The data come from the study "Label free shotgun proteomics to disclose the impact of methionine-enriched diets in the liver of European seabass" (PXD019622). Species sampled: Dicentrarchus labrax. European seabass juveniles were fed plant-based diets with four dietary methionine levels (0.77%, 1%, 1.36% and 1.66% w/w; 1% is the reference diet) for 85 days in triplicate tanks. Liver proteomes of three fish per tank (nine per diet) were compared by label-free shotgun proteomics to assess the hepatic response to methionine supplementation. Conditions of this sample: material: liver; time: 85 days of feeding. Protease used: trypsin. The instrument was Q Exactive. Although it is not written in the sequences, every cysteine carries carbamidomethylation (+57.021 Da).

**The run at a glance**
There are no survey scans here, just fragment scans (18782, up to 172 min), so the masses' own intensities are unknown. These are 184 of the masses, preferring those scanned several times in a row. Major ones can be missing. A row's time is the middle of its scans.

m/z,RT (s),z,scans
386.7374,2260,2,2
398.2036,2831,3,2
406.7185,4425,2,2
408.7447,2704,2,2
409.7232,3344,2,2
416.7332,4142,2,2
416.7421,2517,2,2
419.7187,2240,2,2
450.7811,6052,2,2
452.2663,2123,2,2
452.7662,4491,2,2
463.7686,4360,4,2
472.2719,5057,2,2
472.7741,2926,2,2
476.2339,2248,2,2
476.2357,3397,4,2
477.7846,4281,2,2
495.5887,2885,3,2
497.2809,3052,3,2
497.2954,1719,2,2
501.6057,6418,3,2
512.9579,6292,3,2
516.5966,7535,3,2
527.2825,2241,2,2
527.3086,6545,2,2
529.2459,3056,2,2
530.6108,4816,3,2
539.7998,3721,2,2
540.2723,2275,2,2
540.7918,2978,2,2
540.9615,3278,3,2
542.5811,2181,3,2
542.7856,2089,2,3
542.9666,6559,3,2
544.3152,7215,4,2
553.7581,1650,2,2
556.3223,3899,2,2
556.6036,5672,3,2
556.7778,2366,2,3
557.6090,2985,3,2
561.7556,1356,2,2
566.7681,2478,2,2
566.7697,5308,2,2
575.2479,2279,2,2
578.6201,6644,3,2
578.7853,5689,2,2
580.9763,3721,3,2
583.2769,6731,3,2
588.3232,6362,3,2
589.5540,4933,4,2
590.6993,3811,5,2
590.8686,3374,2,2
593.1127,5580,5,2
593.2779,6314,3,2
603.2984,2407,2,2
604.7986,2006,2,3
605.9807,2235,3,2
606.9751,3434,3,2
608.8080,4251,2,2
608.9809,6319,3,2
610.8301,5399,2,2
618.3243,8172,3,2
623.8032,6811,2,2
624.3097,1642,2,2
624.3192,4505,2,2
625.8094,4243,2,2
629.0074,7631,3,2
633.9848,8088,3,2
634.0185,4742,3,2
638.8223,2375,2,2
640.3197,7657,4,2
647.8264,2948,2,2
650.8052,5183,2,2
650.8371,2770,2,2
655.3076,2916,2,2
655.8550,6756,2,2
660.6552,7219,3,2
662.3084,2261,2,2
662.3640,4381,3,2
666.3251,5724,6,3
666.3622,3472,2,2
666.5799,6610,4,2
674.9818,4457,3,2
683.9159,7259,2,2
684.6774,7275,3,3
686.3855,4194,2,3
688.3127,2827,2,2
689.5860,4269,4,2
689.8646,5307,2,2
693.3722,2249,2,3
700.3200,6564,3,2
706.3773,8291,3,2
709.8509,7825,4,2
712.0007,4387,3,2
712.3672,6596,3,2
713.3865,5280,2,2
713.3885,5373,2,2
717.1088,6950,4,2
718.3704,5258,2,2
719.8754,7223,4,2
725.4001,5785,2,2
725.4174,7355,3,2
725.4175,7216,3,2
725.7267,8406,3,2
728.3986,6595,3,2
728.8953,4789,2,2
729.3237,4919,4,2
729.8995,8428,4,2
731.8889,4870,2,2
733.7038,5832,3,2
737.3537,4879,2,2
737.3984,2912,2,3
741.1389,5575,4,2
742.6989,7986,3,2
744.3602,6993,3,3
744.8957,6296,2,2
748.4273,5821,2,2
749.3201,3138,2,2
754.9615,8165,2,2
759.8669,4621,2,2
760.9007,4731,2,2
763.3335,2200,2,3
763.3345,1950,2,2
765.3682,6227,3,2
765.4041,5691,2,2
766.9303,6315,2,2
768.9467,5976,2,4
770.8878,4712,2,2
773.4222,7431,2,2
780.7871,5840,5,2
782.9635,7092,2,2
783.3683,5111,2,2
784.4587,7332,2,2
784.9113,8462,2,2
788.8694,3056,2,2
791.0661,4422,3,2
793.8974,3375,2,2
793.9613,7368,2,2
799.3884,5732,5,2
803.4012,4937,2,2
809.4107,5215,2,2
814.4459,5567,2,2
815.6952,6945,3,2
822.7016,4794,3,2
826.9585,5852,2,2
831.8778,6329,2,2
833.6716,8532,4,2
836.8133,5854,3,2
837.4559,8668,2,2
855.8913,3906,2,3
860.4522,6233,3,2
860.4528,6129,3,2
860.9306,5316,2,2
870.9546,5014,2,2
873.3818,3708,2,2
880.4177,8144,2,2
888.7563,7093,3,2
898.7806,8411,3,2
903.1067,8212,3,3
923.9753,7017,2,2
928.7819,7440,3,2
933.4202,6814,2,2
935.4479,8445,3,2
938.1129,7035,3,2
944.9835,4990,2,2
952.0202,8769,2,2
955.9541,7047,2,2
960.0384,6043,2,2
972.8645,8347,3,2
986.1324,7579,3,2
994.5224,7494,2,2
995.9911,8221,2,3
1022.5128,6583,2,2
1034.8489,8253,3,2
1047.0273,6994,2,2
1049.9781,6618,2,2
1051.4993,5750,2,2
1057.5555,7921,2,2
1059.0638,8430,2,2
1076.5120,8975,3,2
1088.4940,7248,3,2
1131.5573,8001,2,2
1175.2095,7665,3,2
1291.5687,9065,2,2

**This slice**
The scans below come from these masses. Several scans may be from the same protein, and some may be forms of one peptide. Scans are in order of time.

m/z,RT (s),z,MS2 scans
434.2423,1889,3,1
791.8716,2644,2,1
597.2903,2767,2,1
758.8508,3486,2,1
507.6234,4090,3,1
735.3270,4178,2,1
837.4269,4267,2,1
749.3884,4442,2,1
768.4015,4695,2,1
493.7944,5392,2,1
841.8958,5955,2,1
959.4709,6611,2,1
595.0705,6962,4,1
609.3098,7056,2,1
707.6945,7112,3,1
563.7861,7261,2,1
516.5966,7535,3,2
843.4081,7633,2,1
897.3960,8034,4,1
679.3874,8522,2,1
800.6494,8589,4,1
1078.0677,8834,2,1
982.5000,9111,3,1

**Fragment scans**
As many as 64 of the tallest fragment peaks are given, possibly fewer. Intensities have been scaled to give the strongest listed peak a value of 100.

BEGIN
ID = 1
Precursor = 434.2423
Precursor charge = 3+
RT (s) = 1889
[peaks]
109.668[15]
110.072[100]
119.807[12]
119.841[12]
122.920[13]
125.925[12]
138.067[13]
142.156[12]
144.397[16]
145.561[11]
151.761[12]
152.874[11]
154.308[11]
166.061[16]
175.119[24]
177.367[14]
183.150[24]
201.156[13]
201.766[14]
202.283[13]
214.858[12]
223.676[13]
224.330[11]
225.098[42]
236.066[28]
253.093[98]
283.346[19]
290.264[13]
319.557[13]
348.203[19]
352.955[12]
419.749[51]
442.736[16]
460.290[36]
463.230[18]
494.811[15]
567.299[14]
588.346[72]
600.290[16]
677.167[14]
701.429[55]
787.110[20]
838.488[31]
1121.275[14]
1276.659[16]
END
Fragment ions: 175.119 y1+ | 460.290 y4+ | 588.346 y5+ | 701.429 y6+ | 838.488 y7+ | 419.749 y7++ | 253.093 b2+ | 463.230 b4+ | 600.290 b5+ | 225.098 a2+ | 348.203 HPL internal | 110.072 imm(H)
Sequence: DHPLHIQTLAR
Chance of being right: 0.99
Also possible: n/a

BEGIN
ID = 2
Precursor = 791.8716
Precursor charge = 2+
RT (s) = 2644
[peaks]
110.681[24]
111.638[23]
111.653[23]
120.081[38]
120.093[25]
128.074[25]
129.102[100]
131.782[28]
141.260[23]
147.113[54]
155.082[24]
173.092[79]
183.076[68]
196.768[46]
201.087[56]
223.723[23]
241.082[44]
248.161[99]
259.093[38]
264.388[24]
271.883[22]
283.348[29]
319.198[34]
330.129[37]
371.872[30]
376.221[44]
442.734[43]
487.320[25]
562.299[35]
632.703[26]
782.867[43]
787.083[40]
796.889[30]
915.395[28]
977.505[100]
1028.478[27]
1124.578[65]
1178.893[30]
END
Fragment ions: 147.113 y1+ | 248.161 y2+ | 319.198 y3+ | 376.221 y4+ | 562.299 y5+ | 977.505 y9+ | 1124.578 y10+ | 201.087 b2+ | 330.129 b3+ | 129.102 y1-H2O+ | 183.076 b2-H2O+ | 173.092 a2+ | 782.867 p-H2O++ | 241.082 EE-H2O internal | 259.093 EE internal | 120.081 imm(F)
Sequence: EAEEFGKETWGATK
Chance of being right: 0.99
Also possible: n/a

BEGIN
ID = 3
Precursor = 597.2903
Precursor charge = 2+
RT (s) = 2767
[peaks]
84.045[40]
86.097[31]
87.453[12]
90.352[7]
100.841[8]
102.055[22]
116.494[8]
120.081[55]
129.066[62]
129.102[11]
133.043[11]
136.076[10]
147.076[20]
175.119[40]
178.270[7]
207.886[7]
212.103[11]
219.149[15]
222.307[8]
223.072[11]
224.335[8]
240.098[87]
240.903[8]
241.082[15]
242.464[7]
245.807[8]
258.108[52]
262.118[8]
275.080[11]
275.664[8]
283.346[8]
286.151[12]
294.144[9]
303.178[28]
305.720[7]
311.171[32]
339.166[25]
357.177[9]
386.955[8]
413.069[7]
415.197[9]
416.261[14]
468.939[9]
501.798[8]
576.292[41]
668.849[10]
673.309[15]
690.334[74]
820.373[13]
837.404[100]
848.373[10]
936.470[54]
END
Fragment ions: 175.119 y1+ | 936.470 y7+ | 258.108 b2+ | 240.098 b2-H2O+ | 241.082 b2-NH3+ | 84.045 imm(E-H2O) | 86.097 imm(L/I) | 102.055 imm(E) | 120.081 imm(F) | 133.043 imm(C(cam))
Sequence: QEIINFNCR
Chance of being right: 0.80
Also possible: n/a

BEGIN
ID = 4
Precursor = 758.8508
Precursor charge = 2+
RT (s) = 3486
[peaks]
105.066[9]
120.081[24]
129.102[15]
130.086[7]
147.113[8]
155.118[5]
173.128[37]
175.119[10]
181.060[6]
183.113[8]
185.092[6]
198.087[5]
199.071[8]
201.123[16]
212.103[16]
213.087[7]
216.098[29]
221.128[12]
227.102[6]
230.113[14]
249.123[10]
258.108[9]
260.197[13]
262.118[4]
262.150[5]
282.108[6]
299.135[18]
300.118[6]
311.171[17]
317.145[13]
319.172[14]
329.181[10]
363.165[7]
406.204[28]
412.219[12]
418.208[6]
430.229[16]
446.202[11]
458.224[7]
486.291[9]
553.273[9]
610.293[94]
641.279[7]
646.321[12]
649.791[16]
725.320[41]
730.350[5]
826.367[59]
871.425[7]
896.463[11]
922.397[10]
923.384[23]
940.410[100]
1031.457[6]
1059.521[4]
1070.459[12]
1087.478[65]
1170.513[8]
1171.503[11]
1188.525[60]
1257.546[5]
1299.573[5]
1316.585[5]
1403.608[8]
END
Fragment ions: nothing assigned
Sequence: no confident match

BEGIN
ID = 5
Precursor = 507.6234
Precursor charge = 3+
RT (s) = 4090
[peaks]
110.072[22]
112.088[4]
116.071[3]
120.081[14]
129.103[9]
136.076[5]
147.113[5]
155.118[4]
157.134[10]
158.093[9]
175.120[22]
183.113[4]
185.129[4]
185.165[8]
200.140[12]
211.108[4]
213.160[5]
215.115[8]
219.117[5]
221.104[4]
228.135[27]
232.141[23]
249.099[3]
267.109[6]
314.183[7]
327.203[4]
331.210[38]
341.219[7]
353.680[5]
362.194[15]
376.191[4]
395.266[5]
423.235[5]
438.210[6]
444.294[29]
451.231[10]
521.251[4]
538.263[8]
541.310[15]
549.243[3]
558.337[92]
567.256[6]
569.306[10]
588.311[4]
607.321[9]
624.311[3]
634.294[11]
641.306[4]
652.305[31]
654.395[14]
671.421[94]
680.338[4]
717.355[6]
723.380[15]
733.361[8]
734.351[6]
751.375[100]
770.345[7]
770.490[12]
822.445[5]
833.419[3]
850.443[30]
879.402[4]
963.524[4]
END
Fragment ions: 175.120 y1+ | 232.141 y2+ | 331.210 y3+ | 444.294 y4+ | 558.337 y5+ | 671.421 y6+ | 770.490 y7+ | 185.129 b2+ | 451.231 b4+ | 538.263 b5+ | 652.305 b6+ | 751.375 b7+ | 376.191 b7++ | 850.443 b8+ | 963.524 b9+ | 158.093 y1-NH3+ | 215.115 y2-NH3+ | 314.183 y3-NH3+ | 541.310 y5-NH3+ | 654.395 y6-NH3+ | 634.294 b6-H2O+ | 733.361 b7-H2O+ | 734.351 b7-NH3+ | 833.419 b8-NH3+ | 157.134 a2+ | 423.235 a4+ | 624.311 a6+ | 723.380 a7+ | 822.445 a8+ | 185.165 VI-CO internal | 200.140 IN-CO internal | 213.160 VI internal | 228.135 IN internal | 249.099 EH-H2O internal | 267.109 EH internal | 327.203 VIN internal | 341.219 INL internal | 438.210 HSNV internal | 110.072 imm(H) | 112.088 imm(R-NH3)
Sequence: ALEHSNVVINLVGR
Chance of being right: 0.99
Also possible: n/a

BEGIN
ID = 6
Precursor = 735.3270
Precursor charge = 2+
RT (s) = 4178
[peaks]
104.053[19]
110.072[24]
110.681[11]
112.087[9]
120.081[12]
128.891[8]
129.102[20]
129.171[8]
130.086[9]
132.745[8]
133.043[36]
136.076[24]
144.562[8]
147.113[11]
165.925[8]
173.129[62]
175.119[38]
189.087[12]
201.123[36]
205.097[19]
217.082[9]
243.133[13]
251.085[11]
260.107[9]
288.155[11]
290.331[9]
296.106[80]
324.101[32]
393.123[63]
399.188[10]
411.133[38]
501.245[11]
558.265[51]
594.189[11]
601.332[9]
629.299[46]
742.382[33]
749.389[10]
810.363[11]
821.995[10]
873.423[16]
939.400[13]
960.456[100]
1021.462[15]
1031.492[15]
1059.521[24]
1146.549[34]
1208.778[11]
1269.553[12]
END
Fragment ions: 175.119 y1+ | 501.245 y4+ | 558.265 y5+ | 629.299 y6+ | 742.382 y7+ | 873.423 y8+ | 960.456 y9+ | 1059.521 y10+ | 1146.549 y11+ | 324.101 b2+ | 411.133 b3+ | 393.123 b3-H2O+ | 133.043 a1+ | 296.106 a2+ | 104.053 imm(M) | 112.087 imm(R-NH3) | 136.076 imm(Y)
Sequence: CYSVSMLAGPNDR
Chance of being right: 0.99
Also possible: n/a

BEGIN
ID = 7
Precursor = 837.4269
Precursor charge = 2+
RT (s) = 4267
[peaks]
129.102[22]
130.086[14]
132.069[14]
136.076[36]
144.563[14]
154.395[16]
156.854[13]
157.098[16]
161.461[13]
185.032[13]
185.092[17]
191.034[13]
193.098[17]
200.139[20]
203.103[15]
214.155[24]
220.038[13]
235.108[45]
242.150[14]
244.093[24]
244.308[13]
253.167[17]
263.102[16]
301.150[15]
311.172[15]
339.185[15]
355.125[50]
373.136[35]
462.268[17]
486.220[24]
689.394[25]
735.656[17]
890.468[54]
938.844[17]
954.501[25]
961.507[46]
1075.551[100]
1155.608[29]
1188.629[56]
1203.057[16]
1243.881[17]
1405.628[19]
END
Fragment ions: 462.268 y4+ | 689.394 y6+ | 890.468 y8+ | 961.507 y9+ | 1075.551 y10+ | 1188.629 y11+ | 373.136 b3+ | 486.220 b4+ | 355.125 b3-H2O+ | 214.155 QL-CO internal | 242.150 QL internal | 244.093 DQ internal
Sequence: EDQLLNASNNISVTR
Chance of being right: 0.99
Also possible: n/a

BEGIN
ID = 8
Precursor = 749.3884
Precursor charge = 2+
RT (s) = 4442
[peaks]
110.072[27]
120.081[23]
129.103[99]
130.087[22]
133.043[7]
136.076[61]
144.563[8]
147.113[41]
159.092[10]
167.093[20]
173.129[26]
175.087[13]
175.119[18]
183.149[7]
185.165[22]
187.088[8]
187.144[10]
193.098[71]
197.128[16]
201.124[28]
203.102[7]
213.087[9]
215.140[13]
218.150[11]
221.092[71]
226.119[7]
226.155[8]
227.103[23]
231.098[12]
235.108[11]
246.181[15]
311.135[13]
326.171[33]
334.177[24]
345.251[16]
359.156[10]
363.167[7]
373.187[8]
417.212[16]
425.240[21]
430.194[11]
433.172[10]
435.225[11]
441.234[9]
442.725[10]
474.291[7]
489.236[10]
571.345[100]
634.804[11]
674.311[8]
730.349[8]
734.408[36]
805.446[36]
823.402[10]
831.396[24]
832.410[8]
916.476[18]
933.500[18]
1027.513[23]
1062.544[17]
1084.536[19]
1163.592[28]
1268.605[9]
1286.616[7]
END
Fragment ions: nothing assigned
Sequence: not identified

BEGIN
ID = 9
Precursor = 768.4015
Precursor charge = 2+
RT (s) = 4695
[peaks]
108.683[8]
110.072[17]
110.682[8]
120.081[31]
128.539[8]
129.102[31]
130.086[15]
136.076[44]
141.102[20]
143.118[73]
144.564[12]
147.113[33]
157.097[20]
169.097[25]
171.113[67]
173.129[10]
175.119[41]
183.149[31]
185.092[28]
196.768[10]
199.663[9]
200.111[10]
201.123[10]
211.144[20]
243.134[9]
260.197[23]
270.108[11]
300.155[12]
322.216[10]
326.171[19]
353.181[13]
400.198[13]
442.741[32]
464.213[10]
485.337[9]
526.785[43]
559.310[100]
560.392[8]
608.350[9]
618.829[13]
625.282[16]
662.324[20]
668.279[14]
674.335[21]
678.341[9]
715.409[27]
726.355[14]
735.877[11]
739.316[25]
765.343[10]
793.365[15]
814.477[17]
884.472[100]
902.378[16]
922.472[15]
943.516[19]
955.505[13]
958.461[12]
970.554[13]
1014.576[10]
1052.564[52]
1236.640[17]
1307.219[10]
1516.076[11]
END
Fragment ions: 147.113 y1+ | 260.197 y2+ | 559.310 y5+ | 674.335 y6+ | 884.472 y8+ | 442.741 y8++ | 955.505 y9+ | 1052.564 y10+ | 526.785 y10++ | 1236.640 y12+ | 618.829 y12++ | 171.113 b2+ | 300.155 b3+ | 129.102 y1-H2O+ | 130.086 y1-NH3+ | 143.118 a2+ | 141.102 PA-CO internal | 157.097 PS-CO internal | 169.097 PA internal | 183.149 PL-CO internal | 185.092 PS internal | 211.144 PL internal | 243.134 IE internal | 326.171 PLD internal | 353.181 PSPA internal | 625.282 PLDPSD internal
Sequence: GIEPSPAPLDPSDIK
Chance of being right: 0.99
Also possible: n/a

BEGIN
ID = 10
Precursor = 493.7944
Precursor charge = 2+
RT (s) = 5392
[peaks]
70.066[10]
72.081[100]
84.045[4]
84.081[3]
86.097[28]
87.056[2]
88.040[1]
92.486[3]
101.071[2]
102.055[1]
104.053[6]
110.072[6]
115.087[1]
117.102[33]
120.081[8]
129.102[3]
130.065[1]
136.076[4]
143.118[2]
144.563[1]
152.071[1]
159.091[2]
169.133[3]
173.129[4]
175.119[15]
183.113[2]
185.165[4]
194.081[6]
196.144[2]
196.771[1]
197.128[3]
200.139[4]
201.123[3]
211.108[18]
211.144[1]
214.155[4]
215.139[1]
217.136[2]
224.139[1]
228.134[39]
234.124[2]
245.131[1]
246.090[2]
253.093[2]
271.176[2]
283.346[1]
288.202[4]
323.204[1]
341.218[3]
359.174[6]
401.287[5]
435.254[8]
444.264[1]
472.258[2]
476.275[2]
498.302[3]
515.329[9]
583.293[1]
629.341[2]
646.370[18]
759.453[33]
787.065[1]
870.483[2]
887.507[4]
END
Fragment ions: 175.119 y1+ | 288.202 y2+ | 401.287 y3+ | 515.329 y4+ | 646.370 y5+ | 759.453 y6+ | 887.507 y7+ | 444.264 y7++ | 228.134 b2+ | 341.218 b3+ | 472.258 b4+ | 271.176 y2-NH3+ | 498.302 y4-NH3+ | 629.341 y5-NH3+ | 870.483 y7-NH3+ | 211.108 b2-NH3+ | 323.204 b3-H2O+ | 200.139 a2+ | 217.136 LM-CO internal | 245.131 LM internal | 246.090 MN internal | 359.174 LMN internal | 72.081 imm(V) | 84.045 imm(Q-NH3) | 86.097 imm(L/I) | 87.056 imm(N) | 101.071 imm(Q) | 104.053 imm(M)
Sequence: VQLMNLIR
Chance of being right: 0.99
Also possible: n/a

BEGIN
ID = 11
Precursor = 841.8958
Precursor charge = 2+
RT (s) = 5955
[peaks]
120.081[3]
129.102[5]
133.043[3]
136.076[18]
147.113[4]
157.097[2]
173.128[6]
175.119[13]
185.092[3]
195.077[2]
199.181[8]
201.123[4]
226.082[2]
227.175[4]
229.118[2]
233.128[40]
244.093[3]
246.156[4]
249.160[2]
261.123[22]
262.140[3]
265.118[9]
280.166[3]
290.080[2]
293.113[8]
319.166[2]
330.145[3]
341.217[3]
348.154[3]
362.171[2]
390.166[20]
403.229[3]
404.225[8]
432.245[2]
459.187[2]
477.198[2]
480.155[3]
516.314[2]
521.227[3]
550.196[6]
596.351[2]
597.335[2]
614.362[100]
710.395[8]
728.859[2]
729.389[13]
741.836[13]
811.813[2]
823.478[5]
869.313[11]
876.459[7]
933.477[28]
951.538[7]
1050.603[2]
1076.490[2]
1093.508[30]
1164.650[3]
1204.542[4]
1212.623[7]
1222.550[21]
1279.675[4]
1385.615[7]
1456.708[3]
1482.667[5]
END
Fragment ions: 175.119 y1+ | 246.156 y2+ | 404.225 y4+ | 614.362 y6+ | 729.389 y7+ | 876.459 y8+ | 933.477 y9+ | 1093.508 y10+ | 1222.550 y11+ | 1385.615 y12+ | 1482.667 y13+ | 741.836 y13++ | 201.123 b2+ | 596.351 y6-H2O+ | 597.335 y6-NH3+ | 1076.490 y10-NH3+ | 1204.542 y11-H2O+ | 280.166 b3-H2O+ | 173.128 a2+ | 157.097 SP-CO internal | 185.092 SP internal | 233.128 PY-CO internal | 261.123 PY internal | 265.118 YE-CO internal | 290.080 EC internal | 293.113 YE internal | 330.145 SPY-H2O internal | 348.154 SPY internal | 390.166 PYE internal | 477.198 SPYE internal | 480.155 CGFD internal | 550.196 PYEC internal | 120.081 imm(F) | 133.043 imm(C(cam)) | 136.076 imm(Y)
Sequence: LSPYECGFDPLGTAR
Chance of being right: 0.99
Also possible: n/a

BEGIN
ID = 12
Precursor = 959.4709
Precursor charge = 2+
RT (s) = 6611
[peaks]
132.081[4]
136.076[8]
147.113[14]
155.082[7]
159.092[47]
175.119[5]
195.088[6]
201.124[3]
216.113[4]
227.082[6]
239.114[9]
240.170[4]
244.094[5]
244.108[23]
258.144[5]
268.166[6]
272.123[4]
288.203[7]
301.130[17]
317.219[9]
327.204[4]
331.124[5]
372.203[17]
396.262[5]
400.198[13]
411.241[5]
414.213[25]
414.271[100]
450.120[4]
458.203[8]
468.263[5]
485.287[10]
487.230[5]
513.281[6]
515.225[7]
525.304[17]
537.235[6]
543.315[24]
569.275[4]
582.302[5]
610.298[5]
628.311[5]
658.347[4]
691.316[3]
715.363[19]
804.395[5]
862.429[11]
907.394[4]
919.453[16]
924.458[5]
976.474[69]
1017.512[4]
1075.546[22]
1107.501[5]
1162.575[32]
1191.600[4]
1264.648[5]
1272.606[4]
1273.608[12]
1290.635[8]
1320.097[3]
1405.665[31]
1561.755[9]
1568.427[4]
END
Fragment ions: 147.113 y1+ | 317.219 y3+ | 414.271 y4+ | 543.315 y5+ | 658.347 y6+ | 715.363 y7+ | 862.429 y8+ | 919.453 y9+ | 976.474 y10+ | 1075.546 y11+ | 1162.575 y12+ | 1290.635 y13+ | 1405.665 y14+ | 1561.755 y16+ | 414.213 b4+ | 513.281 b5+ | 628.311 b6+ | 396.262 y4-H2O+ | 525.304 y5-H2O+ | 1273.608 y13-NH3+ | 610.298 b6-H2O+ | 924.458 b9-H2O+ | 485.287 a5+ | 155.082 PG internal | 216.113 GW-CO internal | 244.094 DQ internal | 244.108 GW internal | 268.166 PGI internal | 272.123 GVD internal | 301.130 GWG internal | 331.124 DQS internal | 400.198 GWGV internal | 458.203 WGVD internal | 159.092 imm(W)
Sequence: IGWGVDQSVGGFGDEPGIK
Chance of being right: 0.99
Also possible: n/a

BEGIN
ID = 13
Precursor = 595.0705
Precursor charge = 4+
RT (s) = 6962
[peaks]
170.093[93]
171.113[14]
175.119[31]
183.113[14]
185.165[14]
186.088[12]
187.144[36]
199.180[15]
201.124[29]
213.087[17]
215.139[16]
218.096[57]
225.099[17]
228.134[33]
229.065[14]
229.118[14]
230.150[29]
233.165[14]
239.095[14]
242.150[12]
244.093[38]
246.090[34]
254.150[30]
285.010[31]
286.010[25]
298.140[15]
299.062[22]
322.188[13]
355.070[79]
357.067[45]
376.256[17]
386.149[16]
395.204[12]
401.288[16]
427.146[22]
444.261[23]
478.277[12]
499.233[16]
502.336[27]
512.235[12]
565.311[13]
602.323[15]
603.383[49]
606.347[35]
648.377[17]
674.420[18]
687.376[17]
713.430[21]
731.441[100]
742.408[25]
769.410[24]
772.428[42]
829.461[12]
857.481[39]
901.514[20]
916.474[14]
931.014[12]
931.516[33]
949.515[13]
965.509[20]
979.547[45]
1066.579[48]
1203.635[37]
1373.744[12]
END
Fragment ions: 376.256 y3+ | 606.347 y5+ | 769.410 y6+ | 979.547 y8+ | 1066.579 y9+ | 1203.635 y10+ | 602.323 y10++ | 1373.744 y12+ | 687.376 y12++ | 772.428 y14++ | 857.481 y16++ | 931.014 y17++ | 246.090 b2+ | 229.065 b2-NH3+ | 386.149 b4-H2O+ | 499.233 b5-H2O+ | 218.096 a2+ | 228.134 GLG internal | 395.204 GLHS internal
Sequence: NMGTLFGLGLGLHSPLYTETKK
Chance of being right: 0.99
Also possible: n/a

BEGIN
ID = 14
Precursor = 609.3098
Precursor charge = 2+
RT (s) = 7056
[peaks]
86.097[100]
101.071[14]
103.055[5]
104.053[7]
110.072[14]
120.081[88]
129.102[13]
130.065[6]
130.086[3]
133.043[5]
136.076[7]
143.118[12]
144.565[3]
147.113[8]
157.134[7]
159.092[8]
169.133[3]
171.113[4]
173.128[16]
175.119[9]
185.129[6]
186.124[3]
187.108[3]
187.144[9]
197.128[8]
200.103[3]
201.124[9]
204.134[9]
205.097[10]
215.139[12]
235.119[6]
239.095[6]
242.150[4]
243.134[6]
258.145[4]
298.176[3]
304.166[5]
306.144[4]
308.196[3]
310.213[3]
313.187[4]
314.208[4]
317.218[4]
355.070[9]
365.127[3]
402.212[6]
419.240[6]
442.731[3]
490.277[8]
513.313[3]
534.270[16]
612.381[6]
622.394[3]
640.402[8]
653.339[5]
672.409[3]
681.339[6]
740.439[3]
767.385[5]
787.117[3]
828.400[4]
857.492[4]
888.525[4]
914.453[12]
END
Fragment ions: 175.119 y1+ | 419.240 y3+ | 490.277 y4+ | 653.339 y5+ | 767.385 y6+ | 914.453 y7+ | 205.097 b2+ | 304.166 b3+ | 402.212 y3-NH3+ | 120.081 imm(F) | 136.076 imm(Y)
Sequence: FGVFNYAPFR
Chance of being right: 0.99
Also possible: n/a

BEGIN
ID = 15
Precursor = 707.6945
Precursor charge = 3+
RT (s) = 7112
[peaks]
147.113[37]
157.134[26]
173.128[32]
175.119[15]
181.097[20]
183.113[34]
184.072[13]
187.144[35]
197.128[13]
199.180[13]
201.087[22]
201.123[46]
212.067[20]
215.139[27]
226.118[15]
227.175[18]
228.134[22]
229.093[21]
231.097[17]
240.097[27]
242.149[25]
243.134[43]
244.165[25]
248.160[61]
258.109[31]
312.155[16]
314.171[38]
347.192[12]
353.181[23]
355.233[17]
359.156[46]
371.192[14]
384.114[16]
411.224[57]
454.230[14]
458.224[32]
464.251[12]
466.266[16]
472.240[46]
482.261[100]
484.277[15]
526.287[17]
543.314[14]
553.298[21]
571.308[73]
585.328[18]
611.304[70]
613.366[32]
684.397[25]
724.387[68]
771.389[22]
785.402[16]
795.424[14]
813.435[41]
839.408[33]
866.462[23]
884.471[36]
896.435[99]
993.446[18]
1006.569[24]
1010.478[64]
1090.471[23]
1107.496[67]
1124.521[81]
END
Fragment ions: 147.113 y1+ | 248.160 y2+ | 411.224 y3+ | 482.261 y4+ | 611.304 y5+ | 724.387 y6+ | 839.408 y7+ | 896.435 y8+ | 1010.478 y9+ | 1124.521 y10+ | 201.123 b2+ | 458.224 b4+ | 571.308 b5+ | 684.397 b6+ | 813.435 b7+ | 884.471 b8+ | 464.251 y4-H2O+ | 993.446 y9-NH3+ | 1107.496 y10-NH3+ | 183.113 b2-H2O+ | 312.155 b3-H2O+ | 553.298 b5-H2O+ | 795.424 b7-H2O+ | 866.462 b8-H2O+ | 173.128 a2+ | 543.314 a5+ | 199.180 LI-CO internal | 201.087 EA internal | 215.139 IE-CO internal | 227.175 LI internal | 228.134 IN internal | 229.093 NN internal | 231.097 TE internal | 240.097 EQ-H2O internal | 242.149 QL internal | 243.134 IE internal | 258.109 EQ internal | 314.171 IEA internal | 353.181 EQL-H2O internal | 355.233 QLI internal | 359.156 TEQ internal | 371.192 EQL internal | 472.240 TEQL internal | 484.277 EQLI internal
Sequence: VTEQLIEAINNGDLEAYTK
Chance of being right: 0.99
Also possible: n/a

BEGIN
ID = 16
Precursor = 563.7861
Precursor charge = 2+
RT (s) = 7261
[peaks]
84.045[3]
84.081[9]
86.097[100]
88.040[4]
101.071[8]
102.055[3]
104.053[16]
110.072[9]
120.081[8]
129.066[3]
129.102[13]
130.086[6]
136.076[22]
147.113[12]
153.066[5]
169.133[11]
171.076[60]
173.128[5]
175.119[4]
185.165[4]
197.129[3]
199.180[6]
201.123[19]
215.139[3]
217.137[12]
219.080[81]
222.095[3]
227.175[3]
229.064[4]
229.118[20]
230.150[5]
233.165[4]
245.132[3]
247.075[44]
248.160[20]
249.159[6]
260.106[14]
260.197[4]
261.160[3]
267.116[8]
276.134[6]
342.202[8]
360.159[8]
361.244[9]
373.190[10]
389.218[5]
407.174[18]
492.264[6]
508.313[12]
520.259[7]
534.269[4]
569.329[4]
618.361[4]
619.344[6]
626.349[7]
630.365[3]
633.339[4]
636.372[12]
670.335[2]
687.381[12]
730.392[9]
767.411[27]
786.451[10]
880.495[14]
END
Fragment ions: 147.113 y1+ | 248.160 y2+ | 361.244 y3+ | 508.313 y4+ | 636.372 y5+ | 767.411 y6+ | 880.495 y7+ | 247.075 b2+ | 360.159 b3+ | 129.102 y1-H2O+ | 130.086 y1-NH3+ | 230.150 y2-H2O+ | 618.361 y5-H2O+ | 619.344 y5-NH3+ | 229.064 b2-H2O+ | 88.040 a1+ | 219.080 a2+ | 197.129 IT-H2O internal | 215.139 IT internal | 217.137 ML-CO internal | 233.165 FI-CO internal | 245.132 ML internal | 260.106 MQ internal | 261.160 FI internal | 276.134 QF internal | 373.190 LMQ internal | 389.218 QFI internal | 407.174 MQF internal | 520.259 LMQF internal | 84.045 imm(Q-NH3) | 84.081 imm(K-NH3) | 86.097 imm(L/I) | 101.071 imm(Q) | 104.053 imm(M) | 120.081 imm(F)
Sequence: DMLMQFITK
Chance of being right: 0.99
Also possible: n/a

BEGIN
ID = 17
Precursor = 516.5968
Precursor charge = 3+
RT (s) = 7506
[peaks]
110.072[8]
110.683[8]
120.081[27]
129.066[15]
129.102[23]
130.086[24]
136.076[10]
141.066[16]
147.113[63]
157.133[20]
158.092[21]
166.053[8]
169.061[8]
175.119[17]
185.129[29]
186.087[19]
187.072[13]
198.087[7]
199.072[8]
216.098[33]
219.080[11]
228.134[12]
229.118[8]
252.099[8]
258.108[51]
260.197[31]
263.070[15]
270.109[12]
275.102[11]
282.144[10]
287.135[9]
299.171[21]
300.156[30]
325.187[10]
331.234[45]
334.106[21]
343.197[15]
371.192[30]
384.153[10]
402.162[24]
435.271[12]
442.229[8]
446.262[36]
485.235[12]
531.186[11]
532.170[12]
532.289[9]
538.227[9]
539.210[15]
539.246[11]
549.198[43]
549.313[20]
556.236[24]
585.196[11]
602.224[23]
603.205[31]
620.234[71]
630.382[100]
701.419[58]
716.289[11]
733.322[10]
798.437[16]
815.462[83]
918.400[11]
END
Fragment ions: 147.113 y1+ | 260.197 y2+ | 331.234 y3+ | 446.262 y4+ | 630.382 y6+ | 701.419 y7+ | 815.462 y8+ | 216.098 b2+ | 287.135 b3+ | 402.162 b4+ | 549.198 b5+ | 620.234 b6+ | 733.322 b7+ | 918.400 b9+ | 129.102 y1-H2O+ | 130.086 y1-NH3+ | 798.437 y8-NH3+ | 198.087 b2-H2O+ | 199.072 b2-NH3+ | 270.109 b3-NH3+ | 384.153 b4-H2O+ | 531.186 b5-H2O+ | 532.170 b5-NH3+ | 556.236 b6-CH4SO+ | 602.224 b6-H2O+ | 603.205 b6-NH3+ | 716.289 b7-NH3+ | 157.133 AL-CO internal | 158.092 NA-CO internal | 185.129 AL internal | 186.087 NA internal | 187.072 AD internal | 219.080 M[Oxidation]A internal | 228.134 LN internal | 258.108 ADA internal | 263.070 DM[Oxidation] internal | 299.171 ALN internal | 300.156 LAD internal | 334.106 ADM[Oxidation] internal | 371.192 ALAD internal
Sequence: TNADM[Oxidation]ALNALADALK
Chance of being right: 0.99
Also possible: n/a

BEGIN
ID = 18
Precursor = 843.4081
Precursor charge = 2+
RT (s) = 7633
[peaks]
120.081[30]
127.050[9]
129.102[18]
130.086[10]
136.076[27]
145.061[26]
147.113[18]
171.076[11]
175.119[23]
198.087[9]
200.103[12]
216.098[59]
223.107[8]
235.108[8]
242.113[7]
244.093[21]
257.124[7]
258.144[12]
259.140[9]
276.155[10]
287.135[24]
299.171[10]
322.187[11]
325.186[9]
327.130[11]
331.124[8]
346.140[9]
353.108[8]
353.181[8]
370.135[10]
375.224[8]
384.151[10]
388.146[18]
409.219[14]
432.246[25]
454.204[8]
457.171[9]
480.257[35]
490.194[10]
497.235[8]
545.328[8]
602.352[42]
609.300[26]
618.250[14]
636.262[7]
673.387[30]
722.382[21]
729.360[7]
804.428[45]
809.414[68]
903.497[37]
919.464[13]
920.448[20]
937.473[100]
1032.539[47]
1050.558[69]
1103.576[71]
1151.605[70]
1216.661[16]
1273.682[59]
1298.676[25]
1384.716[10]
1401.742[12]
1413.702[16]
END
Fragment ions: 175.119 y1+ | 322.187 y2+ | 409.219 y3+ | 480.257 y4+ | 609.300 y5+ | 722.382 y6+ | 809.414 y7+ | 937.473 y8+ | 1050.558 y9+ | 1151.605 y10+ | 1298.676 y11+ | 1413.702 y12+ | 145.061 b2+ | 388.146 b4+ | 636.262 b6+ | 919.464 y8-H2O+ | 920.448 y8-NH3+ | 1032.539 y9-H2O+ | 127.050 b2-H2O+ | 370.135 b4-H2O+ | 618.250 b6-H2O+ | 198.087 SQ-H2O internal | 216.098 SQ internal | 235.108 SF internal | 244.093 QD internal | 331.124 SQD internal | 120.081 imm(F)
Sequence: GSQDFTIQSLEASFR
Chance of being right: 0.99
Also possible: n/a

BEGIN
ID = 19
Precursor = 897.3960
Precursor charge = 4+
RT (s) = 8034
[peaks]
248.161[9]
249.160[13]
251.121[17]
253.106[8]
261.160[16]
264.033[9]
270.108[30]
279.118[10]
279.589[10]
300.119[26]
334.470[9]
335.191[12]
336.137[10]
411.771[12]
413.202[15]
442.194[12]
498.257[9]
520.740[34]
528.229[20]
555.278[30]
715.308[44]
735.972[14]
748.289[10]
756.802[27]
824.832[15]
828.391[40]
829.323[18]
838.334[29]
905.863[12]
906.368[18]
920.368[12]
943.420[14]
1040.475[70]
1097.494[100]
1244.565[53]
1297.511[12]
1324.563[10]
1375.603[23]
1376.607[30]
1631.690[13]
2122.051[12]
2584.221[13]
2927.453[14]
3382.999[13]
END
Fragment ions: 248.161 y2+ | 335.191 y3+ | 498.257 y4+ | 555.278 y5+ | 715.308 y6+ | 828.391 y7+ | 943.420 y8+ | 1040.475 y9+ | 520.740 y9++ | 1097.494 y10+ | 1244.565 y11+ | 1375.603 y12+ | 261.160 b2+ | 251.121 MF-CO internal | 270.108 GPD internal | 279.118 MF internal | 300.119 PSD internal | 336.137 MFG internal | 413.202 PSDL internal | 528.229 PSDLD internal | 1376.607 y12+ iso1
Sequence: IFPSDLDQSNMHGDSQYYIMFGPDICGYSTK
Chance of being right: 0.90
Also possible: n/a

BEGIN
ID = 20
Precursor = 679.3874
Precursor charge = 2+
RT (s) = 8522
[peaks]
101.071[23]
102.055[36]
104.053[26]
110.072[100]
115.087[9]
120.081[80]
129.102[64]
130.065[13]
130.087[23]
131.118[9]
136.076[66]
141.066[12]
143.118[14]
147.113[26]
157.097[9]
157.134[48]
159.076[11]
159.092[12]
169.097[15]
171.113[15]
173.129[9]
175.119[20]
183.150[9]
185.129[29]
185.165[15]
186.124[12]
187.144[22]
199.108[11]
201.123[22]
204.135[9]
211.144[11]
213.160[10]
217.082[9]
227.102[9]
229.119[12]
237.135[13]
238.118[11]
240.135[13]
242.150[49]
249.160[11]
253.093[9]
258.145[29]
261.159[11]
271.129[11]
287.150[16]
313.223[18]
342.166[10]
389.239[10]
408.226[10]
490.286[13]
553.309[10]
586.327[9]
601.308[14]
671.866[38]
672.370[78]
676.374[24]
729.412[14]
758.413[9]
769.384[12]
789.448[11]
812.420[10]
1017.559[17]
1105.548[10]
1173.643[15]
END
Fragment ions: 147.113 y1+ | 389.239 y3+ | 490.286 y4+ | 676.374 y5+ | 789.448 y6+ | 1017.559 y8+ | 1173.643 y10+ | 185.129 b2+ | 242.150 b3+ | 129.102 y1-H2O+ | 130.087 y1-NH3+ | 258.145 y2-H2O+ | 157.134 a2+ | 102.055 imm(E) | 159.092 imm(W)
Sequence: ALGVDLLWTLEK
Chance of being right: 0.99
Also possible: n/a

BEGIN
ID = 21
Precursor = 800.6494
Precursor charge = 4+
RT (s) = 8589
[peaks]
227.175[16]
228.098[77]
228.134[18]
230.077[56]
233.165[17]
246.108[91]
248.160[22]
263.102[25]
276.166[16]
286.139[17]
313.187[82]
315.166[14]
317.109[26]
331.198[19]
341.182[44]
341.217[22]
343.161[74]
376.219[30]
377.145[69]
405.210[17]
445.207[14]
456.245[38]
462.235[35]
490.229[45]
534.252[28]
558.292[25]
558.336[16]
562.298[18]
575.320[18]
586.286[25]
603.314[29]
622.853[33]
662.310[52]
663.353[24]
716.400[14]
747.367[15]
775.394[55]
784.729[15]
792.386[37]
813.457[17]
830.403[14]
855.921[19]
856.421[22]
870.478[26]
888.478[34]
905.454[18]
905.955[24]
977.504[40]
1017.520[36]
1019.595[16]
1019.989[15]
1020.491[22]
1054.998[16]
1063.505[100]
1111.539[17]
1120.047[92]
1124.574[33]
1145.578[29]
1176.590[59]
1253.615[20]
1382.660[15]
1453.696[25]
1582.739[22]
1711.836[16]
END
Relative to scan 2, the neutral mass is about 1616.84 Da heavier. Recurring here: that scan's y2+, y4+, y5+, y9+ and y10+.
Fragment ions: 248.160 y2+ | 376.219 y4+ | 562.298 y5+ | 792.386 y7+ | 977.504 y9+ | 1124.574 y10+ | 1253.615 y11+ | 1382.660 y12+ | 1453.696 y13+ | 1582.739 y14+ | 855.921 y15++ | 905.454 y16++ | 1019.989 y18++ | 1063.505 y19++ | 1120.047 y20++ | 1176.590 y21++ | 784.729 y21+++ | 246.108 b3+ | 1054.998 y19-NH3++ | 1111.539 y20-NH3++ | 228.098 b3-H2O+ | 341.182 b4-H2O+ | 830.403 b8-H2O+ | 227.175 LL internal | 228.134 NL internal | 230.077 DN internal | 263.102 FD internal | 315.166 ISN internal | 317.109 SND internal | 341.217 NLL internal | 343.161 DNL internal | 377.145 FDN internal | 456.245 DNLL internal | 462.235 EFGK internal | 490.229 IFDN internal | 856.421 y15++ iso1 | 905.955 y16++ iso1 | 1020.491 y18++ iso1
Sequence: SGTIFDNLLISNDVKEAEEFGKETWGATK
Chance of being right: 0.99
Also possible: n/a

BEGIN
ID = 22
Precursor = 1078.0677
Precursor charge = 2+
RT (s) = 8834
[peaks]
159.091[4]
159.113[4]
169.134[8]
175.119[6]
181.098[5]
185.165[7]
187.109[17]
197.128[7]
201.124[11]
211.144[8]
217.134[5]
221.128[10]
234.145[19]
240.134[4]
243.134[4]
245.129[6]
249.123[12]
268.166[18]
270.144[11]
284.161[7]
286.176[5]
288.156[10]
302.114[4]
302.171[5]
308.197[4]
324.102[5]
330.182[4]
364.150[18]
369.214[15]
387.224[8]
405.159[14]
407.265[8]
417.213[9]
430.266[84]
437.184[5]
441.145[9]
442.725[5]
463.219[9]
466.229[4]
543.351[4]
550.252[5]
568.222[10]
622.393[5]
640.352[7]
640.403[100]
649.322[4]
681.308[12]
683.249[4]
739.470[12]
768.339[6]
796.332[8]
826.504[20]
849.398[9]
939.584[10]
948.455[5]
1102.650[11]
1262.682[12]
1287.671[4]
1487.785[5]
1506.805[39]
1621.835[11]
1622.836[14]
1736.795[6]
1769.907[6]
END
Fragment ions: 234.145 y2+ | 430.266 y4+ | 543.351 y5+ | 640.403 y6+ | 739.470 y7+ | 826.504 y8+ | 939.584 y9+ | 1102.650 y10+ | 1262.682 y11+ | 1506.805 y13+ | 1621.835 y14+ | 187.109 b2+ | 286.176 b3+ | 387.224 b4+ | 649.322 b6+ | 622.393 y6-H2O+ | 268.166 b3-H2O+ | 369.214 b4-H2O+ | 159.113 a2+ | 169.134 VP-CO internal | 197.128 VP internal | 201.124 VT internal | 211.144 PL internal | 217.134 PF-CO internal | 221.128 TF-CO internal | 245.129 PF internal | 249.123 TF internal | 270.144 SVT-H2O internal | 284.161 SVP internal | 288.156 SVT internal | 308.197 PLP internal | 324.102 CY internal | 364.150 TFD internal | 405.159 PFC internal | 407.265 VPLP internal | 437.184 CYL internal | 463.219 VTFD internal | 568.222 PFCY internal | 681.308 PFCYL internal | 768.339 PFCYLS internal | 1622.836 y14+ iso1
Sequence: VSVTFDPFCYLSVPLPVSK
Chance of being right: 0.90
Also possible: n/a

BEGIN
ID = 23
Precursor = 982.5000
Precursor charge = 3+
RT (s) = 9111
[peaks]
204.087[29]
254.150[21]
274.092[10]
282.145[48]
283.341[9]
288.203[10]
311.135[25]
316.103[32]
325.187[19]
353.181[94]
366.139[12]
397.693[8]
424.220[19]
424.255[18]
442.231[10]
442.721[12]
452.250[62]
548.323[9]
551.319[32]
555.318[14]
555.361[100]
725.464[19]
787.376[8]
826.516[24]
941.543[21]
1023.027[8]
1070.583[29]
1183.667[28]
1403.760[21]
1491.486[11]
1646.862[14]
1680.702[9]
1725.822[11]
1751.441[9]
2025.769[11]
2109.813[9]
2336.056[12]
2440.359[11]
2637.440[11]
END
Fragment ions: 288.203 y2+ | 555.361 y5+ | 725.464 y7+ | 826.516 y8+ | 941.543 y9+ | 1070.583 y10+ | 1183.667 y11+ | 1403.760 y13+ | 282.145 b3+ | 353.181 b4+ | 452.250 b5+ | 551.319 b6+ | 254.150 a3+ | 325.187 a4+ | 424.255 a5+
Sequence: [Gln->pyro-Glu]-QAVAVVSEGLESFGGQGYIEDTGLPGLLR
Chance of being right: 0.90
Also possible: n/a

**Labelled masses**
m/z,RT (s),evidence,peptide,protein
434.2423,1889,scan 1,DHPLHIQTLAR,Acyl-CoA dehydrogenase family member 11 (A0A8C4HCT3)
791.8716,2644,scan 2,EAEEFGKETWGATK,CALR
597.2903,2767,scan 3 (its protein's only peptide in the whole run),QEIINFNCR (uncertain),"Hyperpolarization activated cyclic nucleotide-gated potassium channel 4l (A0A8P4FXL7), if the peptide is right (rests on one peptide)"
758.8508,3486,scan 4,unknown,-
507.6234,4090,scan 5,ALEHSNVVINLVGR,ndufa9a
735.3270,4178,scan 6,CYSVSMLAGPNDR,Ubiquitin recognition factor in ER-associated degradation protein 1 (A0A8C4E2H9)
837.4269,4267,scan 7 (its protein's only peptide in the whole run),EDQLLNASNNISVTR,rock2a (rests on one peptide)
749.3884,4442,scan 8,unknown,-
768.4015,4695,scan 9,GIEPSPAPLDPSDIK,Ubiquitin recognition factor in ER-associated degradation protein 1 (A0A8C4E2H9)
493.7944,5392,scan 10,VQLMNLIR,Immediate early response 3-interacting protein 1 (A0A8C4E8G6)
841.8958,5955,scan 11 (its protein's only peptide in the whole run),LSPYECGFDPLGTAR,ND3 (rests on one peptide)
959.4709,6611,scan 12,IGWGVDQSVGGFGDEPGIK,Immediate early response 3-interacting protein 1 (A0A8C4E8G6)
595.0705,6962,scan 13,NMGTLFGLGLGLHSPLYTETKK,a variant or close relative of g6pc1a.1
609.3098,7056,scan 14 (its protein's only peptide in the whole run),FGVFNYAPFR,Zinc finger MYND-type containing 8 (A0A8C4EZ21) (rests on one peptide)
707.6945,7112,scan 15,VTEQLIEAINNGDLEAYTK,camk2d1
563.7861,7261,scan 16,DMLMQFITK,dnm2a
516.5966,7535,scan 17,TNADM[Oxidation]ALNALADALK,Alanine--glyoxylate aminotransferase (A0A8C4EA06)
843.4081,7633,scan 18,GSQDFTIQSLEASFR,Translocon-associated protein subunit alpha (A0A8P4GLF3)
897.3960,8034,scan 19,IFPSDLDQSNMHGDSQYYIMFGPDICGYSTK,CALR
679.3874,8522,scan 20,ALGVDLLWTLEK,g6pc1a.1
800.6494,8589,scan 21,SGTIFDNLLISNDVKEAEEFGKETWGATK,CALR
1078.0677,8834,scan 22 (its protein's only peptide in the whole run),VSVTFDPFCYLSVPLPVSK,usp11 (rests on one peptide)
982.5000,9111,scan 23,[Gln->pyro-Glu]-QAVAVVSEGLESFGGQGYIEDTGLPGLLR,Acyl-CoA dehydrogenase family member 11 (A0A8C4HCT3)

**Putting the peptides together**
- Scans 1 and 23: 2 peptides of Acyl-CoA dehydrogenase family member 11 (A0A8C4HCT3). These scans cover residues 385-395 and 444-472 of its 625 residues.
- Scans 2, 19 and 21: 3 peptides of Calreticulin (CALR, M9QRZ6). These scans cover residues 113-143 and 324-352 of its 426 residues.
- Scans 6 and 9: 2 peptides of Ubiquitin recognition factor in ER-associated degradation protein 1 (A0A8C4E2H9). These scans cover residues 32-44 and 250-264 of its 329 residues.
- Scans 10 and 12: 2 peptides of Immediate early response 3-interacting protein 1 (LOC127375678, A0A8C4E8G6). These scans cover residues 31-57 of its 82 residues.
- Scans 13 and 20: 2 peptides of Glucose-6-phosphatase (g6pc1a.1, A0A8P4K324) or of its close relatives.